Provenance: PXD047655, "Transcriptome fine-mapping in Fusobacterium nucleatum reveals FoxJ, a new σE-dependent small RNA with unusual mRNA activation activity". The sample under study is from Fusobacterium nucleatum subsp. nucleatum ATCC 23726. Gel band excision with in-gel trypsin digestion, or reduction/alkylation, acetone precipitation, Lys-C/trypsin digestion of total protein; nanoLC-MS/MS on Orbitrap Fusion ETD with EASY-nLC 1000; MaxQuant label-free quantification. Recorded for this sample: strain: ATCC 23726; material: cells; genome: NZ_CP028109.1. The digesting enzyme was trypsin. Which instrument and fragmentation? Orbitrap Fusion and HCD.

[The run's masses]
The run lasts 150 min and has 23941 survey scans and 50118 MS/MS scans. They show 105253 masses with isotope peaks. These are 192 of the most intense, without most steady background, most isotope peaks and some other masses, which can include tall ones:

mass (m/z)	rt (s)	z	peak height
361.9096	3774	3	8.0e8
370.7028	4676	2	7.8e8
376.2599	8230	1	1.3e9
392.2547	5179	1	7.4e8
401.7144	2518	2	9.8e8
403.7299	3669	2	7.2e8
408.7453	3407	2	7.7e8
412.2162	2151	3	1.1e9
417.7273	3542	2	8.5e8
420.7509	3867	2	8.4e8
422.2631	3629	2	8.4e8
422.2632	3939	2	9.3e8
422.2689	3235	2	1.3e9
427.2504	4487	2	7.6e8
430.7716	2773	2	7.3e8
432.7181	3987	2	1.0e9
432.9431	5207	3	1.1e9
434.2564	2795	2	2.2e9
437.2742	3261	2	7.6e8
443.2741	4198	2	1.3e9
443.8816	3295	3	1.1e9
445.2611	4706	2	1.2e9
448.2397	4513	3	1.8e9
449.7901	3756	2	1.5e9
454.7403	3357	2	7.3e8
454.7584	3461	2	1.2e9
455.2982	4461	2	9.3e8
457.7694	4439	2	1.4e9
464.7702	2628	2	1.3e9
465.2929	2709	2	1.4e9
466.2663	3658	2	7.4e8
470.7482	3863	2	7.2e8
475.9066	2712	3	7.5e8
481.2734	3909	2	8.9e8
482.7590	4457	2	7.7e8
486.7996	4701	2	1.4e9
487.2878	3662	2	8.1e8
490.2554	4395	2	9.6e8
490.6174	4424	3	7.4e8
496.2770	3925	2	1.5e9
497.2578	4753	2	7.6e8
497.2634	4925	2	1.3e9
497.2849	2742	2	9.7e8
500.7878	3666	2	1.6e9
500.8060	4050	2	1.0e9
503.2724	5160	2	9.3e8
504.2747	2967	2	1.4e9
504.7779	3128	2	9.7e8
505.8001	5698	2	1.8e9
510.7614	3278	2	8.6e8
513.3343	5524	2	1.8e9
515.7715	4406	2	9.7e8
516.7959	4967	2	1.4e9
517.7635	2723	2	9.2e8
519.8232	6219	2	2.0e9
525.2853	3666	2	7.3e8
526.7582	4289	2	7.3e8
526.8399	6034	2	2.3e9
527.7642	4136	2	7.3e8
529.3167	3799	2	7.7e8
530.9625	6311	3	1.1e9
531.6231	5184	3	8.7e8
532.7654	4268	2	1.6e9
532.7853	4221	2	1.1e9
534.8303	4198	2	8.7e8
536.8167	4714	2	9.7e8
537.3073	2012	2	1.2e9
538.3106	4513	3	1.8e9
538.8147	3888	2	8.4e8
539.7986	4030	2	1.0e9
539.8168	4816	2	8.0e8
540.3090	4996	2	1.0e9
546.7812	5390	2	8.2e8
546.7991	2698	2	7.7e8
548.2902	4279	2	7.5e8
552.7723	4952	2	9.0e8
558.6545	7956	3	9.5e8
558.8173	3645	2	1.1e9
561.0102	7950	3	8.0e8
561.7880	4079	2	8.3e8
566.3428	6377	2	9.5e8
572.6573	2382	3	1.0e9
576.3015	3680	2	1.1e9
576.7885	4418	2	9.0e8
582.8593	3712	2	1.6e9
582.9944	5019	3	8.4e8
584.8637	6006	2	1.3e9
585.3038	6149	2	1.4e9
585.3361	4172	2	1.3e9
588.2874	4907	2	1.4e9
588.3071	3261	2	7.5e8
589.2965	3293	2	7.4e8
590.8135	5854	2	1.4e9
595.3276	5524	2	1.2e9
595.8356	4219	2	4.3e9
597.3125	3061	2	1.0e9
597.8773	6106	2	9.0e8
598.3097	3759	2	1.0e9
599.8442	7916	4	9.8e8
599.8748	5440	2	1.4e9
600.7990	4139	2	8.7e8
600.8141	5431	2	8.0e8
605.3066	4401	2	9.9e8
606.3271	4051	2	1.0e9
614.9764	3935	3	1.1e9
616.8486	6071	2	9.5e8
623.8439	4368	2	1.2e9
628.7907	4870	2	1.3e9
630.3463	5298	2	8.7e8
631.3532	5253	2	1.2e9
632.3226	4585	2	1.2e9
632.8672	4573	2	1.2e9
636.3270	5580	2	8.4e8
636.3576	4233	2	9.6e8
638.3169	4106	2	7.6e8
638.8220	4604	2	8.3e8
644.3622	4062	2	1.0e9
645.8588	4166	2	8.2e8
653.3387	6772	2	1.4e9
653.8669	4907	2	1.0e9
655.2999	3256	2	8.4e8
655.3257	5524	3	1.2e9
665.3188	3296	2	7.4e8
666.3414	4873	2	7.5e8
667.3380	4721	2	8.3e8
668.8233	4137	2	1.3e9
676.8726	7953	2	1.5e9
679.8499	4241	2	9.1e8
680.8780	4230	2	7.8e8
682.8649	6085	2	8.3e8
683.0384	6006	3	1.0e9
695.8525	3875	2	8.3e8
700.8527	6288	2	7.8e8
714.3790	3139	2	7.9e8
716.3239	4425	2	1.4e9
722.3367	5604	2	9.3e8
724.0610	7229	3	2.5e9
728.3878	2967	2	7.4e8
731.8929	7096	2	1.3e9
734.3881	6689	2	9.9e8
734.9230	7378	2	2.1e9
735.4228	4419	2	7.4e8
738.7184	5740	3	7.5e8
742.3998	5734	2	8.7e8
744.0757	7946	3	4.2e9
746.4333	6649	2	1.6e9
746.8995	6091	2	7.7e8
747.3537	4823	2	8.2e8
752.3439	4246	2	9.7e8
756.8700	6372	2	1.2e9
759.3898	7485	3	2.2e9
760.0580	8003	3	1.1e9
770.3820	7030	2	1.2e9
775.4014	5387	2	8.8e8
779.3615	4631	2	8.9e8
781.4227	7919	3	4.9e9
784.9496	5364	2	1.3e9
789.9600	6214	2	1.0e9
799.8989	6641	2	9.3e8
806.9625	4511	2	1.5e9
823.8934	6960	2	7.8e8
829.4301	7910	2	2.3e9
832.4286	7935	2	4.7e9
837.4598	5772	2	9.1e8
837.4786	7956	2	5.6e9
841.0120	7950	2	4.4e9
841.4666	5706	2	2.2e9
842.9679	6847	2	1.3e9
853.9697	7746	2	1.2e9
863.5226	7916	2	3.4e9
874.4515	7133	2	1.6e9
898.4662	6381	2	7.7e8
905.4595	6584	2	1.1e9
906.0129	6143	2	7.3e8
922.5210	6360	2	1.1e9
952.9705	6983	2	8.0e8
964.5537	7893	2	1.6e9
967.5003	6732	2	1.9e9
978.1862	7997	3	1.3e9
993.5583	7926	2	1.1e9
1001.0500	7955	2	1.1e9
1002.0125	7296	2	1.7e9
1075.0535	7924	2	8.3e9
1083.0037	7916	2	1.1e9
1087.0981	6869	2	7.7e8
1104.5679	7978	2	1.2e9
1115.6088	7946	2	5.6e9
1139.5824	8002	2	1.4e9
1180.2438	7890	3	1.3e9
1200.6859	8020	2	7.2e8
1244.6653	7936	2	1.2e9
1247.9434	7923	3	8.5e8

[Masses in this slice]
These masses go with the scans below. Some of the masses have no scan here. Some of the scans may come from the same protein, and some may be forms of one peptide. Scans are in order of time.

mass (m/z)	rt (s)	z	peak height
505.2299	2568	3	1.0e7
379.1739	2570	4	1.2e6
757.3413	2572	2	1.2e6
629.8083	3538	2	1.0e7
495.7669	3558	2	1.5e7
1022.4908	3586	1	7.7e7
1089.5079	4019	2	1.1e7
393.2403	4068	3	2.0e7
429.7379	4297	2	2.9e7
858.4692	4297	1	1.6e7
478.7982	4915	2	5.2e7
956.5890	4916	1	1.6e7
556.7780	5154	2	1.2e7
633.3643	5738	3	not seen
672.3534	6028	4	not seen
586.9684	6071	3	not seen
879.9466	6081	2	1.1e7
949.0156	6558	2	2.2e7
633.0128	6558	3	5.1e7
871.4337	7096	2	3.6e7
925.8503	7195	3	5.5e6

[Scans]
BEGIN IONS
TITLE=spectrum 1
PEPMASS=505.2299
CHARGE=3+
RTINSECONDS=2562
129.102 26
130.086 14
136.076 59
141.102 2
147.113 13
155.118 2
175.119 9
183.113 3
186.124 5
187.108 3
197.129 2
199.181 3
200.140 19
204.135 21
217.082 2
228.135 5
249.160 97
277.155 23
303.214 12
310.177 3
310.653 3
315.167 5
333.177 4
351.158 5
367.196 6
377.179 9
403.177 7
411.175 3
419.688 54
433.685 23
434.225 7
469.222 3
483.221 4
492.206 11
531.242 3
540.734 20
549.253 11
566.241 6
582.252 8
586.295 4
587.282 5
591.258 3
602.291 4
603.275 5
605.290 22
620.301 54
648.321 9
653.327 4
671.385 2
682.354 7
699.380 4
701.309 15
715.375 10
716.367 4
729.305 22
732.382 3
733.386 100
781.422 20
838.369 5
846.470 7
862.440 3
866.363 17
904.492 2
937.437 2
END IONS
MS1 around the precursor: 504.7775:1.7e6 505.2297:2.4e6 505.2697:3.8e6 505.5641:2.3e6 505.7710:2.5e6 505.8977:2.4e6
Ranking:
* MDRYYHVDTEGK | very high
From: D-3-phosphoglycerate dehydrogenase (FN0965, Q8REX0)
Peak assignments:
  147.113 y1
  204.135 y2
  333.177 y3
  434.225 y4
  549.253 y5
  648.321 y6
  403.177 b3
  566.241 b4
  729.305 b5
  866.363 b6
  433.685 b6²⁺
  483.221 b7²⁺
  540.734 b8²⁺
  591.258 b9²⁺
  129.102 y1-H2O
  130.086 y1-NH3
  186.124 y2-H2O
  187.108 y2-NH3
  315.167 y3-H2O
  531.242 y5-H2O
  582.252 b9-H2O²⁺
  701.309 a5
  838.369 a6
  136.076 imm. Y

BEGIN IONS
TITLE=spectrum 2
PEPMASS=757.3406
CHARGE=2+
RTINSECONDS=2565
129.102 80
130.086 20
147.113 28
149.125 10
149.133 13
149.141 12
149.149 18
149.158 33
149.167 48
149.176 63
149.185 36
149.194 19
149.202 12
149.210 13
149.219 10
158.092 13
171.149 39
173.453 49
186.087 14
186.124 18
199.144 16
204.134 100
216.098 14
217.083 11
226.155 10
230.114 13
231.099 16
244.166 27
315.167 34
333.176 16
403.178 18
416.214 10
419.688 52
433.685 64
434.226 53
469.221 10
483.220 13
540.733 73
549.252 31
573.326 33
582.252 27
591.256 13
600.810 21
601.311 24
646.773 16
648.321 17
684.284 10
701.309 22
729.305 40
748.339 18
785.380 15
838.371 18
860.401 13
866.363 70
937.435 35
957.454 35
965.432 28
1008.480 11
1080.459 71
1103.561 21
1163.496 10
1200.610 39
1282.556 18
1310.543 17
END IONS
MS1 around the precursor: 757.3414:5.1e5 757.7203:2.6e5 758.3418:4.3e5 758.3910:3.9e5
Same neutral mass as scan 1, in a different charge state and at about the same time. Shared peaks include scan 1's b8²⁺, b9²⁺, y1, y2, y3, y4, y5 and y6.
Ranking:
* MDRYYHVDTEGK | very high
From: D-3-phosphoglycerate dehydrogenase (FN0965, Q8REX0)
Peak assignments:
  147.113 y1
  204.134 y2
  333.176 y3
  434.226 y4
  549.252 y5
  648.321 y6
  785.380 y7
  403.178 b3
  729.305 b5
  866.363 b6
  433.685 b6²⁺
  965.432 b7
  483.220 b7²⁺
  1080.459 b8
  540.733 b8²⁺
  591.256 b9²⁺
  1310.543 b10
  684.284 b11²⁺
  129.102 y1-H2O
  130.086 y1-NH3
  186.124 y2-H2O
  315.167 y3-H2O
  416.214 y4-H2O
  1163.496 b9-H2O
  582.252 b9-H2O²⁺
  646.773 b10-H2O²⁺
  701.309 a5
  838.371 a6
  937.435 a7
  1282.556 a10
  748.339 prec-H2O²⁺
  217.083 int DT
  231.099 int TE

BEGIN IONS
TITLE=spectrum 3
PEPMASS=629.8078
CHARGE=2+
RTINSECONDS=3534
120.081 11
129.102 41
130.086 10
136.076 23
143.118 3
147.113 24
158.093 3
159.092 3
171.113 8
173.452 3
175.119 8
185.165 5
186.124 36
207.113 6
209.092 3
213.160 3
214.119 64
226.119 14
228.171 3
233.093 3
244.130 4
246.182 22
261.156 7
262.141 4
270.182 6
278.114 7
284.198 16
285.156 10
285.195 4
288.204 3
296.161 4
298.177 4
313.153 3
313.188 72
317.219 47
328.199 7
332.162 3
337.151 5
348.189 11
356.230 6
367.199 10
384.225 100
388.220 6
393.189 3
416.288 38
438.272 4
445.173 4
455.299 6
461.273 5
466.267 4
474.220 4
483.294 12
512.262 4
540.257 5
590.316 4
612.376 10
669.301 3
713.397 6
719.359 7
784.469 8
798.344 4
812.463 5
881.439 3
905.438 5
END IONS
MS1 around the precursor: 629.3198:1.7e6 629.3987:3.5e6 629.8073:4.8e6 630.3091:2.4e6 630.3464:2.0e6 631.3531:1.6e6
Ranking:
* (-17.03)-QNKWEEISNK | high
From: D-3-phosphoglycerate dehydrogenase (FN0965, Q8REX0)
Peak assignments:
  147.113 y1
  261.156 y2
  348.189 y3
  461.273 y4
  590.316 y5
  719.359 y6
  905.438 y7
  540.257 b4
  669.301 b5
  798.344 b6
  129.102 y1-H2O
  130.086 y1-NH3
  244.130 y2-NH3
  337.151 b3-NH3
  512.262 a4
  159.092 imm. W

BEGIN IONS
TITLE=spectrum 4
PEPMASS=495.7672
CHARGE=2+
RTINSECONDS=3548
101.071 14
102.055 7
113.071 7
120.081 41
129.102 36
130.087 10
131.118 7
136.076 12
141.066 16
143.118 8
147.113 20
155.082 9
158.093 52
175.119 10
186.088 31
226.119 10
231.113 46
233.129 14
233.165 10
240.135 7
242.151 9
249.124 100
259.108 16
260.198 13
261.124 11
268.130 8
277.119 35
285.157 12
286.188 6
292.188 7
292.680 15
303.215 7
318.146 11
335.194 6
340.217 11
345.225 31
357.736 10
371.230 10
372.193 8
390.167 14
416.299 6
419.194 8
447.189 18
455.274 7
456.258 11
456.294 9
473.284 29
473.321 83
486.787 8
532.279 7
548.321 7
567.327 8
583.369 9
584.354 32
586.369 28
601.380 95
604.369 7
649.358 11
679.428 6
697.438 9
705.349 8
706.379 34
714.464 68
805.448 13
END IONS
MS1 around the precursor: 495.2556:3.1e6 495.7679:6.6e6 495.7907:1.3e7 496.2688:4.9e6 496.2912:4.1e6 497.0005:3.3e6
Ranking:
* NAVGPYELK | very high
From: D-3-phosphoglycerate dehydrogenase (FN0965, Q8REX0)
Peak assignments:
  147.113 y1
  260.198 y2
  649.358 y5
  706.379 y6
  805.448 y7
  186.088 b2
  285.157 b3
  129.102 y1-H2O
  130.087 y1-NH3
  371.230 y3-H2O
  268.130 b3-NH3
  158.093 a2
  102.055 imm. E
  136.076 imm. Y
Further peaks fit a co-eluting peptide: EFLQGLRK/2 at m/z 495.79, with b2 277.119, y2 303.215, y3 416.299, y4 473.321, y5 601.380, y6 714.464

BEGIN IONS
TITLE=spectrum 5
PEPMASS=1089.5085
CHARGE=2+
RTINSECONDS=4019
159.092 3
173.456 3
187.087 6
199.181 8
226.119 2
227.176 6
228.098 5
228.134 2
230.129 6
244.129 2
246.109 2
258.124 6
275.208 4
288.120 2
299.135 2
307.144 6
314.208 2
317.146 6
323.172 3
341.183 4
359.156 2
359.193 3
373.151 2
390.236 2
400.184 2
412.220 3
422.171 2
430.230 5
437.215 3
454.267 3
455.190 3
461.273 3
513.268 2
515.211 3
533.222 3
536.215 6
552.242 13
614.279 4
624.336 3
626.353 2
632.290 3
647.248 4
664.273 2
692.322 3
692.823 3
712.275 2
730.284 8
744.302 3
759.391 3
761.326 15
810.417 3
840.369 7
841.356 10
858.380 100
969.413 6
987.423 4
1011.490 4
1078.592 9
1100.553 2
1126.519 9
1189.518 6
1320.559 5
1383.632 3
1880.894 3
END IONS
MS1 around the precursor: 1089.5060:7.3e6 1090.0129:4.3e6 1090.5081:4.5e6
Ranking:
* IISSAATDVMTTEPPQNDC(+57.02)K | very high
From: D-3-phosphoglycerate dehydrogenase (FN0965, Q8REX0)
Peak assignments:
  307.144 y2
  422.171 y3
  536.215 y4
  664.273 y5
  761.326 y6
  858.380 y7
  987.423 y8
  1189.518 y10
  1320.559 y11
  227.176 b2
  314.208 b3
  759.391 b8
  647.248 y5-NH3
  744.302 y6-NH3
  840.369 y7-H2O
  841.356 y7-NH3
  969.413 y8-H2O
  454.267 b5-H2O
  626.353 b7-H2O
  199.181 a2
  226.119 int PQ
  228.098 int SSA-H2O
  244.129 int AAT
  246.109 int SSA
  288.120 int ATD
  317.146 int SSAA
  323.172 int PPQ
  359.156 int AATD
  359.193 int ISSA
  437.215 int PPQN
  455.190 int PQND
  552.242 int PPQND
  712.275 int PPQNDC(+57.02)

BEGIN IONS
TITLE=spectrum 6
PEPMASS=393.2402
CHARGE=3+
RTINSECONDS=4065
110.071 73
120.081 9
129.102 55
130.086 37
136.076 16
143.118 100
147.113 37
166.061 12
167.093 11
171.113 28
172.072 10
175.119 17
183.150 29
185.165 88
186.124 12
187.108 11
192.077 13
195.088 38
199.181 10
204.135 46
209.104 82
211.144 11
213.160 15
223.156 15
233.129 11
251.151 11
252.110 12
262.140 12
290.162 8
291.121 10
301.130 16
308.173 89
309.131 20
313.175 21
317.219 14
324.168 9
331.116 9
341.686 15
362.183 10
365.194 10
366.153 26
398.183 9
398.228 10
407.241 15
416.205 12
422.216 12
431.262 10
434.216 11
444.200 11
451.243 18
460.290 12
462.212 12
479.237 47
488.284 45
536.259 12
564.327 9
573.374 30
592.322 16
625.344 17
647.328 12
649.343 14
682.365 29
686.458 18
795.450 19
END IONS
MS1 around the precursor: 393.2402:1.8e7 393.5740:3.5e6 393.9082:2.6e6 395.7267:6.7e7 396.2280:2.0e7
Ranking:
* VLGILGHGNIGK | very high
From: D-3-phosphoglycerate dehydrogenase (FN0965, Q8REX0)
Peak assignments:
  147.113 y1
  204.135 y2
  317.219 y3
  431.262 y4
  488.284 y5
  625.344 y6
  313.175 y6²⁺
  682.365 y7
  341.686 y7²⁺
  795.450 y8
  398.228 y8²⁺
  213.160 b2
  129.102 y1-H2O
  130.086 y1-NH3
  186.124 y2-H2O
  187.108 y2-NH3
  185.165 a2
  252.110 int GHG
  308.173 int LGH
  309.131 int HGN
  365.194 int LGHG
  366.153 int GHGN
  422.216 int HGNI
  110.071 imm. H

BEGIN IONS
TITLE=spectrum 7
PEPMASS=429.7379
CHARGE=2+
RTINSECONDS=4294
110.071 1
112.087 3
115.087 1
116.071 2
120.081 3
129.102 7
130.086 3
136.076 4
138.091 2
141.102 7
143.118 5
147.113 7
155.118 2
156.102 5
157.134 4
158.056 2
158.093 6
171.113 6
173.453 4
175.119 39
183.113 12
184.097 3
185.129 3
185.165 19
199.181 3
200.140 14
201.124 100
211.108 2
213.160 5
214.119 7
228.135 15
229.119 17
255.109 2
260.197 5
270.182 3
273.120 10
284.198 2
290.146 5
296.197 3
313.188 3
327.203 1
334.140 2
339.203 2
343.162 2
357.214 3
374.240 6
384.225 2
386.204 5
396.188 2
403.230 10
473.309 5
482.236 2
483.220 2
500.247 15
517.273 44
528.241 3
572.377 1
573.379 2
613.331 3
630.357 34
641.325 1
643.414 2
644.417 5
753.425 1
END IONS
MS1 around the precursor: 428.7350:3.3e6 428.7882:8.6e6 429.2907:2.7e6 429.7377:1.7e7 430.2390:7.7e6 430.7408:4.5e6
Ranking:
* DLINLDR | high
From: D-3-phosphoglycerate dehydrogenase (FN0965, Q8REX0)
Peak assignments:
  175.119 y1
  290.146 y2
  403.230 y3
  517.273 y4
  630.357 y5
  229.119 b2
  158.093 y1-NH3
  273.120 y2-NH3
  386.204 y3-NH3
  500.247 y4-NH3
  613.331 y5-NH3
  211.108 b2-H2O
  201.124 a2
  200.140 int IN-CO
  228.135 int IN
  343.162 int NLD
  112.087 imm. R-NH3
Further peaks fit a co-eluting peptide: VLAVVNLK/2 at m/z 428.29, with y1 147.113, b2 213.160, y2 260.197, b3 284.198, y3 374.240, y4 473.309, y5 572.377, y6 643.414

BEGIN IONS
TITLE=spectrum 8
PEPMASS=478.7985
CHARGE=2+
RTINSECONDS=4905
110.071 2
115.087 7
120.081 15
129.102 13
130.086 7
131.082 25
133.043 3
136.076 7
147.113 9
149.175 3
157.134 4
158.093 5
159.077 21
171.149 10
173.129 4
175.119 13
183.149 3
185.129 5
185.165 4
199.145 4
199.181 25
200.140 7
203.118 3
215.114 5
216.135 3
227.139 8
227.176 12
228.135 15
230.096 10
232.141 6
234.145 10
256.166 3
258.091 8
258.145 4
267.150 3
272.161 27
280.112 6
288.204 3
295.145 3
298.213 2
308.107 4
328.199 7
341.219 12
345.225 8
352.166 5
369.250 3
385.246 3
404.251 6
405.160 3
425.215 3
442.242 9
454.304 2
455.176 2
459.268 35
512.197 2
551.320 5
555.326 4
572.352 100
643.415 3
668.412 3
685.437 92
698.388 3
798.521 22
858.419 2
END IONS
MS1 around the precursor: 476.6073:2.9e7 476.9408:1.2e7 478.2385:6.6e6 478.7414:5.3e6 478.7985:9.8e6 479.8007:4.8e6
Ranking:
* SAIILNLGR | very high
From: D-3-phosphoglycerate dehydrogenase (FN0965, Q8REX0)
Peak assignments:
  175.119 y1
  232.141 y2
  345.225 y3
  459.268 y4
  572.352 y5
  685.437 y6
  798.521 y7
  159.077 b2
  272.161 b3
  385.246 b4
  158.093 y1-NH3
  215.114 y2-NH3
  328.199 y3-NH3
  442.242 y4-NH3
  555.326 y5-NH3
  668.412 y6-NH3
  131.082 a2
  157.134 int AI-CO
  185.129 int AI
  199.181 int II-CO
  200.140 int LN-CO
  227.176 int II
  228.135 int LN
  298.213 int AII
  341.219 int ILN
  454.304 int IILN

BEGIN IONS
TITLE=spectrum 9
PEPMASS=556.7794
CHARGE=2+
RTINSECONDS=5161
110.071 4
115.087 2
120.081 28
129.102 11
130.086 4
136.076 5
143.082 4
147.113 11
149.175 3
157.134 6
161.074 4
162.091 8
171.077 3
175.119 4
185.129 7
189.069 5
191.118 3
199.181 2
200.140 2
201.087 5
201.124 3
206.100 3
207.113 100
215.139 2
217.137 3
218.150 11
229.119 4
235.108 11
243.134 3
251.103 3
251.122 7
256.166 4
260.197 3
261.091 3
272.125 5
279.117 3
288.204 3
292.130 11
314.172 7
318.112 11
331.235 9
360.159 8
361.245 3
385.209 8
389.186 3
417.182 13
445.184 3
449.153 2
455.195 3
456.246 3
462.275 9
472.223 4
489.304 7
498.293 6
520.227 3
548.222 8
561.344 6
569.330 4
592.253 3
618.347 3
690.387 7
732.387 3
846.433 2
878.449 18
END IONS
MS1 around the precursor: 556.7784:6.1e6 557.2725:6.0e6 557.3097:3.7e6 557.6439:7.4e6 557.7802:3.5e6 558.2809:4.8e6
Ranking:
* SFGMEVMIAK | very high
From: D-3-phosphoglycerate dehydrogenase (FN0965, Q8REX0)
Peak assignments:
  147.113 y1
  218.150 y2
  331.235 y3
  462.275 y4
  561.344 y5
  690.387 y6
  878.449 y8
  235.108 b2
  292.130 b3
  129.102 y1-H2O
  130.086 y1-NH3
  200.140 y2-H2O
  201.124 y2-NH3
  207.113 a2
  157.134 int IA-CO
  161.074 int GM-CO
  185.129 int IA
  189.069 int GM
  229.119 int EV
  261.091 int ME
  318.112 int GME
  360.159 int MEV
  417.182 int GMEV
  120.081 imm. F

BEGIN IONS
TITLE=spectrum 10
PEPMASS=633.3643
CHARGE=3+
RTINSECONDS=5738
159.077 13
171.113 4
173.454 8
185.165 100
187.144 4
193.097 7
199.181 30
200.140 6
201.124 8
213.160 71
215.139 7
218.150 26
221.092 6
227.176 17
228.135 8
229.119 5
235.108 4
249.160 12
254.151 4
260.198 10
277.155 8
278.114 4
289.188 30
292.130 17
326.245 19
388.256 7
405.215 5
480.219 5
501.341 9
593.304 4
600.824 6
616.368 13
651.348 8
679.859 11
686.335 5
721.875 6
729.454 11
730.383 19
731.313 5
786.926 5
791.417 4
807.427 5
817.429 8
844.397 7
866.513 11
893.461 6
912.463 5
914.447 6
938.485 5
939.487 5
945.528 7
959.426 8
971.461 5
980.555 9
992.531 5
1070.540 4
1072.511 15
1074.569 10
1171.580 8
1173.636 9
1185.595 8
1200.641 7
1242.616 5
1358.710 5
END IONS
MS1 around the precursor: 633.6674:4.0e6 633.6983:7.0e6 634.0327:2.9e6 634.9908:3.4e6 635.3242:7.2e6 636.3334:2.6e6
Ranking:
* LVLLTGTGYNHIDLVAAK | very high
From: D-3-phosphoglycerate dehydrogenase (FN0965, Q8REX0)
Peak assignments:
  218.150 y2
  289.188 y3
  388.256 y4
  501.341 y5
  616.368 y6
  729.454 y7
  866.513 y8
  980.555 y9
  1200.641 y11
  600.824 y11²⁺
  651.348 y12²⁺
  1358.710 y13
  679.859 y13²⁺
  730.383 y14²⁺
  786.926 y15²⁺
  213.160 b2
  326.245 b3
  200.140 y2-H2O
  201.124 y2-NH3
  721.875 y14-NH3²⁺
  185.165 a2
  159.077 int TG
  171.113 int VA
  187.144 int LT-CO
  193.097 int GY-CO
  199.181 int LL-CO
  215.139 int LT
  221.092 int GY
  227.176 int LL
  229.119 int ID
  278.114 int YN
  480.219 int NHID

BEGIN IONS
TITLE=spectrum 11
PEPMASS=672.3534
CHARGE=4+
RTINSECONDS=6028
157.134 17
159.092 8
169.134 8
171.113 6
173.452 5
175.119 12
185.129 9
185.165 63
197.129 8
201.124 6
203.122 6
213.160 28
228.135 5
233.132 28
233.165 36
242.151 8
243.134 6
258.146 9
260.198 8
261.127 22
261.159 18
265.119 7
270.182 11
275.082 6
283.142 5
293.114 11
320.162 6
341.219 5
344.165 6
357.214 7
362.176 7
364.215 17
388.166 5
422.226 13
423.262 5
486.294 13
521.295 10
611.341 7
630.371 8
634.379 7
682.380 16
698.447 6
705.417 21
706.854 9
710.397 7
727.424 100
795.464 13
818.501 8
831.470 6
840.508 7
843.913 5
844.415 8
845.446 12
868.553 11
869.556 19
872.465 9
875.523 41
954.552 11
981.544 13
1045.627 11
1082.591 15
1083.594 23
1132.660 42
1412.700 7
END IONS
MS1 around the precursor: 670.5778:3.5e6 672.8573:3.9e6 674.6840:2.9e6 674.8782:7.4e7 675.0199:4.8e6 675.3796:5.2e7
Ranking: not identified

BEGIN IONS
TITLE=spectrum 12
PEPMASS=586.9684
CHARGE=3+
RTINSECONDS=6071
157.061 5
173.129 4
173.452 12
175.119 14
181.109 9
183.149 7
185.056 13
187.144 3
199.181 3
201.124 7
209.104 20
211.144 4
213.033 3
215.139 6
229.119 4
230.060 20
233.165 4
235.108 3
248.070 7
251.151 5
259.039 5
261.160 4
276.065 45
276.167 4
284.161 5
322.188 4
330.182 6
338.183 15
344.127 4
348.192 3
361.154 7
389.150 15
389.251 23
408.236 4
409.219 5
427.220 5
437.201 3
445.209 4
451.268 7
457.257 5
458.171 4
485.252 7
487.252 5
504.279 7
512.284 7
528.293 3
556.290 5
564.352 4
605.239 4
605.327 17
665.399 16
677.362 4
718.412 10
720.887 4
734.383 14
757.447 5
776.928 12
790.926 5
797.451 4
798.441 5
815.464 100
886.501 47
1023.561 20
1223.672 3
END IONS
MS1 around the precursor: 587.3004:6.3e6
Ranking:
* C(+57.02)DIFSIHAPLTDLTR | very high
From: D-3-phosphoglycerate dehydrogenase (FN0965, Q8REX0)
Peak assignments:
  175.119 y1
  276.167 y2
  389.251 y3
  504.279 y4
  605.327 y5
  718.412 y6
  815.464 y7
  408.236 y7²⁺
  886.501 y8
  1023.561 y9
  512.284 y9²⁺
  1223.672 y11
  276.065 b2
  389.150 b3
  437.201 b7²⁺
  487.252 y4-NH3
  797.451 y7-H2O
  798.441 y7-NH3
  677.362 y12-NH3²⁺
  790.926 y14-H2O²⁺
  605.239 b5-H2O
  248.070 a2
  361.154 a3
  173.129 int SI-CO
  181.109 int HA-CO
  183.149 int PL-CO
  187.144 int LT-CO
  201.124 int SI
  209.104 int HA
  211.144 int PL
  215.139 int LT
  229.119 int DI
  233.165 int IF-CO
  235.108 int FS
  251.151 int IH
  261.160 int IF
  322.188 int IHA
  330.182 int IFS-H2O
  338.183 int SIH
  348.192 int IFS
  409.219 int SIHA
  427.220 int PLTD
  485.252 int FSIH

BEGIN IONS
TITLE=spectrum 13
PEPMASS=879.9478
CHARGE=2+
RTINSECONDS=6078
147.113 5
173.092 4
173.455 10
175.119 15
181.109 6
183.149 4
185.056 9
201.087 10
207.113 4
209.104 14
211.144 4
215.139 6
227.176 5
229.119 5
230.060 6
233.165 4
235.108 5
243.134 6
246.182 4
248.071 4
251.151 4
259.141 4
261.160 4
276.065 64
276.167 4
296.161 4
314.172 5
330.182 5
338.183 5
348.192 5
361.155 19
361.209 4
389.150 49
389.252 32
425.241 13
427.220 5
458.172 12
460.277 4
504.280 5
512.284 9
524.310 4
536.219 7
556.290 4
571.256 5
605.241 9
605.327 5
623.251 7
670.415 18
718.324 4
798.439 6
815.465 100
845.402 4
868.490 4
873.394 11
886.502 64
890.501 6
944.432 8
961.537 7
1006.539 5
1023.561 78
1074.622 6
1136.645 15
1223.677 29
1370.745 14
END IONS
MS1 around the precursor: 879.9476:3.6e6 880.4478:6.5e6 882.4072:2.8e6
Same neutral mass as scan 12, in a different charge state and at about the same time. Recurring here: that scan's y3, y4, y5, y7, y8, y9, y9²⁺ and y11.
Ranking:
* C(+57.02)DIFSIHAPLTDLTR | very high
From: D-3-phosphoglycerate dehydrogenase (FN0965, Q8REX0)
Peak assignments:
  175.119 y1
  276.167 y2
  389.252 y3
  504.280 y4
  605.327 y5
  815.465 y7
  886.502 y8
  1023.561 y9
  512.284 y9²⁺
  1136.645 y10
  1223.677 y11
  1370.745 y12
  276.065 b2
  389.150 b3
  536.219 b4
  623.251 b5
  873.394 b7
  944.432 b8
  259.141 y2-NH3
  798.439 y7-NH3
  868.490 y8-H2O
  1006.539 y9-NH3
  605.241 b5-H2O
  718.324 b6-H2O
  248.071 a2
  361.155 a3
  845.402 a7
  181.109 int HA-CO
  183.149 int PL-CO
  207.113 int FS-CO
  209.104 int HA
  211.144 int PL
  215.139 int LT
  229.119 int DI
  233.165 int IF-CO
  235.108 int FS
  251.151 int IH
  261.160 int IF
  330.182 int IFS-H2O
  338.183 int SIH
  348.192 int IFS
  427.220 int PLTD
Further peaks fit a co-eluting peptide: EALESGVIAGYPLVDVK/2 at m/z 880.48, with y1 147.113, b2 201.087, y2 246.182, b3 314.172, y3 361.209, y4 460.277, y6 670.415, y8 890.501, y9 961.537, y10 1074.622

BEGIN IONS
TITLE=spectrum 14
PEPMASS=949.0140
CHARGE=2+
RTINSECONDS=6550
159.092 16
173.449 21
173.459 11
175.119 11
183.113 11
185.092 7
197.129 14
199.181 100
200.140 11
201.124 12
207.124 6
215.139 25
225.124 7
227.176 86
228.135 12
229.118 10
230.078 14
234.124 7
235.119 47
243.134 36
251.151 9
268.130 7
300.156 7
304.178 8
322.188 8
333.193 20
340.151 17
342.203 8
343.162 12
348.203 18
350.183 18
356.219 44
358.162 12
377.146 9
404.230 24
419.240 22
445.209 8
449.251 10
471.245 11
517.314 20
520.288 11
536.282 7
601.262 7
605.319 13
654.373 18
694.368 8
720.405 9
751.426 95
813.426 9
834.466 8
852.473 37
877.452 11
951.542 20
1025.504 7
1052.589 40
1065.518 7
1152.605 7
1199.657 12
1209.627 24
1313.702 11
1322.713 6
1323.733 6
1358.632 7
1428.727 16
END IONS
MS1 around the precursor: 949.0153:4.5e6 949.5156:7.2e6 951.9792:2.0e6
Ranking:
* LLELDNFTVTPHLAWK | very high
From: D-3-phosphoglycerate dehydrogenase (FN0965, Q8REX0)
Peak assignments:
  333.193 y2
  404.230 y3
  517.314 y4
  654.373 y5
  751.426 y6
  852.473 y7
  951.542 y8
  1052.589 y9
  1199.657 y10
  1313.702 y11
  1428.727 y12
  227.176 b2
  356.219 b3
  834.466 y7-H2O
  199.181 a2
  183.113 int TV-H2O
  201.124 int TV
  207.124 int PH-CO
  215.139 int LE-CO
  225.124 int LE-H2O
  229.118 int LD
  230.078 int DN
  235.119 int PH
  243.134 int LE
  251.151 int HL
  322.188 int HLA
  340.151 int ELD-H2O
  343.162 int LDN
  348.203 int PHL
  358.162 int ELD
  377.146 int DNF
  419.240 int PHLA
  449.251 int TPHL
  471.245 int LELD
  605.319 int PHLAW
  159.092 imm. W

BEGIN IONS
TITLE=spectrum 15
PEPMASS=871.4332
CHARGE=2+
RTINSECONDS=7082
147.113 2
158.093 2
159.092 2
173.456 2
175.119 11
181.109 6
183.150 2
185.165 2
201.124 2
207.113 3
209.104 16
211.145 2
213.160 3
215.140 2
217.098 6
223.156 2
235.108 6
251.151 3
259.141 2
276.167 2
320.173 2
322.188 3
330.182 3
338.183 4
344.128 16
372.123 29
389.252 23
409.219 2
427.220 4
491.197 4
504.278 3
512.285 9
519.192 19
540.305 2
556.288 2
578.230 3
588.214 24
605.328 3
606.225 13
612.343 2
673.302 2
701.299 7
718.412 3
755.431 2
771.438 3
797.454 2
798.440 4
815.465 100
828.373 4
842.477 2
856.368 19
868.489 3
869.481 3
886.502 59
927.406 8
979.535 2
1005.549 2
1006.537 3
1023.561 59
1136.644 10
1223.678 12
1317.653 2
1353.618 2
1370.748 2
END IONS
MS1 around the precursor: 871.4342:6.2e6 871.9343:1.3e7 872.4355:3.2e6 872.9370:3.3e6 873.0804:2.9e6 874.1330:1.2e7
Compared with scan 13, this peptide measures about 17.03 Da lighter. The peaks in common include scan 13's y5, y7, y8, y9, y9²⁺, y10, y11 and y12. Moved by the same mass: scan 13's b3 to 372.123, b4 to 519.192, b5 to 606.225, b7 to 856.368, b8 to 927.406.
Ranking:
* C(+39.99)DIFSIHAPLTDLTR | moderate
From: D-3-phosphoglycerate dehydrogenase (FN0965, Q8REX0), if the peptide is right
Peak assignments:
  175.119 y1
  276.167 y2
  389.252 y3
  504.278 y4
  605.328 y5
  718.412 y6
  815.465 y7
  886.502 y8
  1023.561 y9
  512.285 y9²⁺
  1136.644 y10
  1223.678 y11
  612.343 y11²⁺
  1370.748 y12
  372.123 b3
  519.192 b4
  606.225 b5
  856.368 b7
  927.406 b8
  1353.618 b12
  158.093 y1-NH3
  259.141 y2-NH3
  797.454 y7-H2O
  798.440 y7-NH3
  868.489 y8-H2O
  869.481 y8-NH3
  1005.549 y9-H2O
  1006.537 y9-NH3
  588.214 b5-H2O
  701.299 b6-H2O
  344.128 a3
  491.197 a4
  578.230 a5
  828.373 a7
  181.109 int HA-CO
  183.150 int PL-CO
  201.124 int SI
  207.113 int FS-CO
  209.104 int HA
  211.145 int PL
  215.140 int LT
  217.098 int FS-H2O
  223.156 int IH-CO
  235.108 int FS
  251.151 int IH
  320.173 int SIH-H2O
  322.188 int IHA
  338.183 int SIH
  409.219 int SIHA
  427.220 int PLTD
  540.305 int PLTDL

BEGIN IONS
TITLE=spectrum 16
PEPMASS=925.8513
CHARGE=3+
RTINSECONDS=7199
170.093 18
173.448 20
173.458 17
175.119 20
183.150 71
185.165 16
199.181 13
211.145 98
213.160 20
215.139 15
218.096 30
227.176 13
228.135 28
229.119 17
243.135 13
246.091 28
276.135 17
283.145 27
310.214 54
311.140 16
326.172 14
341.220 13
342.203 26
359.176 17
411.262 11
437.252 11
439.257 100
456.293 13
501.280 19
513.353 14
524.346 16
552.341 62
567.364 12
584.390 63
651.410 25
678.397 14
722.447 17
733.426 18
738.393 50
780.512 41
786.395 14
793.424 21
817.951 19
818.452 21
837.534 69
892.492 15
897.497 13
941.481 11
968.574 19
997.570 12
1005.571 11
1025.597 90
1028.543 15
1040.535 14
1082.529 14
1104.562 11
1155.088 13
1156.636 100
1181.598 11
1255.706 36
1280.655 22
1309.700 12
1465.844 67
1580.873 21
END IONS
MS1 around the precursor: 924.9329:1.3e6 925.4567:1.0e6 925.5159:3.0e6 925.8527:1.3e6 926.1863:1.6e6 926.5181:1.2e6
Ranking:
* PLVEIVATGTGGVDPLVMGMGPVPAIRK with an M+1 precursor | high
From: Acetyl-CoA C-acetyltransferase (atoB, D5RE94)
Peak assignments:
  584.390 y5
  780.512 y7
  837.534 y8
  968.574 y9
  1025.597 y10
  1156.636 y11
  1255.706 y12
  1465.844 y14
  733.426 y14²⁺
  1580.873 y15
  897.497 y18²⁺
  211.145 b2
  310.214 b3
  439.257 b4
  552.341 b5
  651.410 b6
  722.447 b7
  1309.700 b14
  567.364 y5-NH3
  183.150 a2
  411.262 a4
  524.346 a5
  185.165 int LV-CO
  213.160 int LV
  215.139 int EI-CO
  229.119 int VE
  243.135 int EI
  246.091 int GMG
  326.172 int DPL
  342.203 int LVE

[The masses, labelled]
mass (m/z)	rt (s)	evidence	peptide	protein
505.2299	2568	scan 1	MDRYYHVDTEGK	D-3-phosphoglycerate dehydrogenase (Q8REX0)
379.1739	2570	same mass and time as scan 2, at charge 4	MDRYYHVDTEGK	D-3-phosphoglycerate dehydrogenase (Q8REX0)
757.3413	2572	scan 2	MDRYYHVDTEGK	D-3-phosphoglycerate dehydrogenase (Q8REX0)
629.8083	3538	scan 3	(-17.03)-QNKWEEISNK	D-3-phosphoglycerate dehydrogenase (Q8REX0)
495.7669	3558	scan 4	NAVGPYELK	D-3-phosphoglycerate dehydrogenase (Q8REX0)
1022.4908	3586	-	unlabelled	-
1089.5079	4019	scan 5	IISSAATDVMTTEPPQNDC(+57.02)K	D-3-phosphoglycerate dehydrogenase (Q8REX0)
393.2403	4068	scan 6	VLGILGHGNIGK	D-3-phosphoglycerate dehydrogenase (Q8REX0)
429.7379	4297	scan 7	DLINLDR	D-3-phosphoglycerate dehydrogenase (Q8REX0)
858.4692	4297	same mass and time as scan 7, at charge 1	DLINLDR	D-3-phosphoglycerate dehydrogenase (Q8REX0)
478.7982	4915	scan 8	SAIILNLGR	D-3-phosphoglycerate dehydrogenase (Q8REX0)
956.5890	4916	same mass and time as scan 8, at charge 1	SAIILNLGR	D-3-phosphoglycerate dehydrogenase (Q8REX0)
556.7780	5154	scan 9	SFGMEVMIAK	D-3-phosphoglycerate dehydrogenase (Q8REX0)
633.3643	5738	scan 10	LVLLTGTGYNHIDLVAAK	D-3-phosphoglycerate dehydrogenase (Q8REX0)
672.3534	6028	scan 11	unlabelled	-
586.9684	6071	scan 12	C(+57.02)DIFSIHAPLTDLTR	D-3-phosphoglycerate dehydrogenase (Q8REX0)
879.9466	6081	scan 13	C(+57.02)DIFSIHAPLTDLTR	D-3-phosphoglycerate dehydrogenase (Q8REX0)
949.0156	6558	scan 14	LLELDNFTVTPHLAWK	D-3-phosphoglycerate dehydrogenase (Q8REX0)
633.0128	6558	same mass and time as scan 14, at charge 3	LLELDNFTVTPHLAWK	D-3-phosphoglycerate dehydrogenase (Q8REX0)
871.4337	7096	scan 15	C(+39.99)DIFSIHAPLTDLTR (uncertain)	D-3-phosphoglycerate dehydrogenase (Q8REX0), if the peptide is right
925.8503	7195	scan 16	PLVEIVATGTGGVDPLVMGMGPVPAIRK with an M+1 precursor	atoB

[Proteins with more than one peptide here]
- Scans 1, 2, 3, 4, 5, 6, 7, 8, 9, 10, 12, 13 and 14: 11 peptides of D-3-phosphoglycerate dehydrogenase (FN0965, Q8REX0). These scans cover residues 14-22, 72-89, 130-163, 171-180, 203-224, 231-239 and 256-291 of its 321 residues. Scan 15 may belong here too.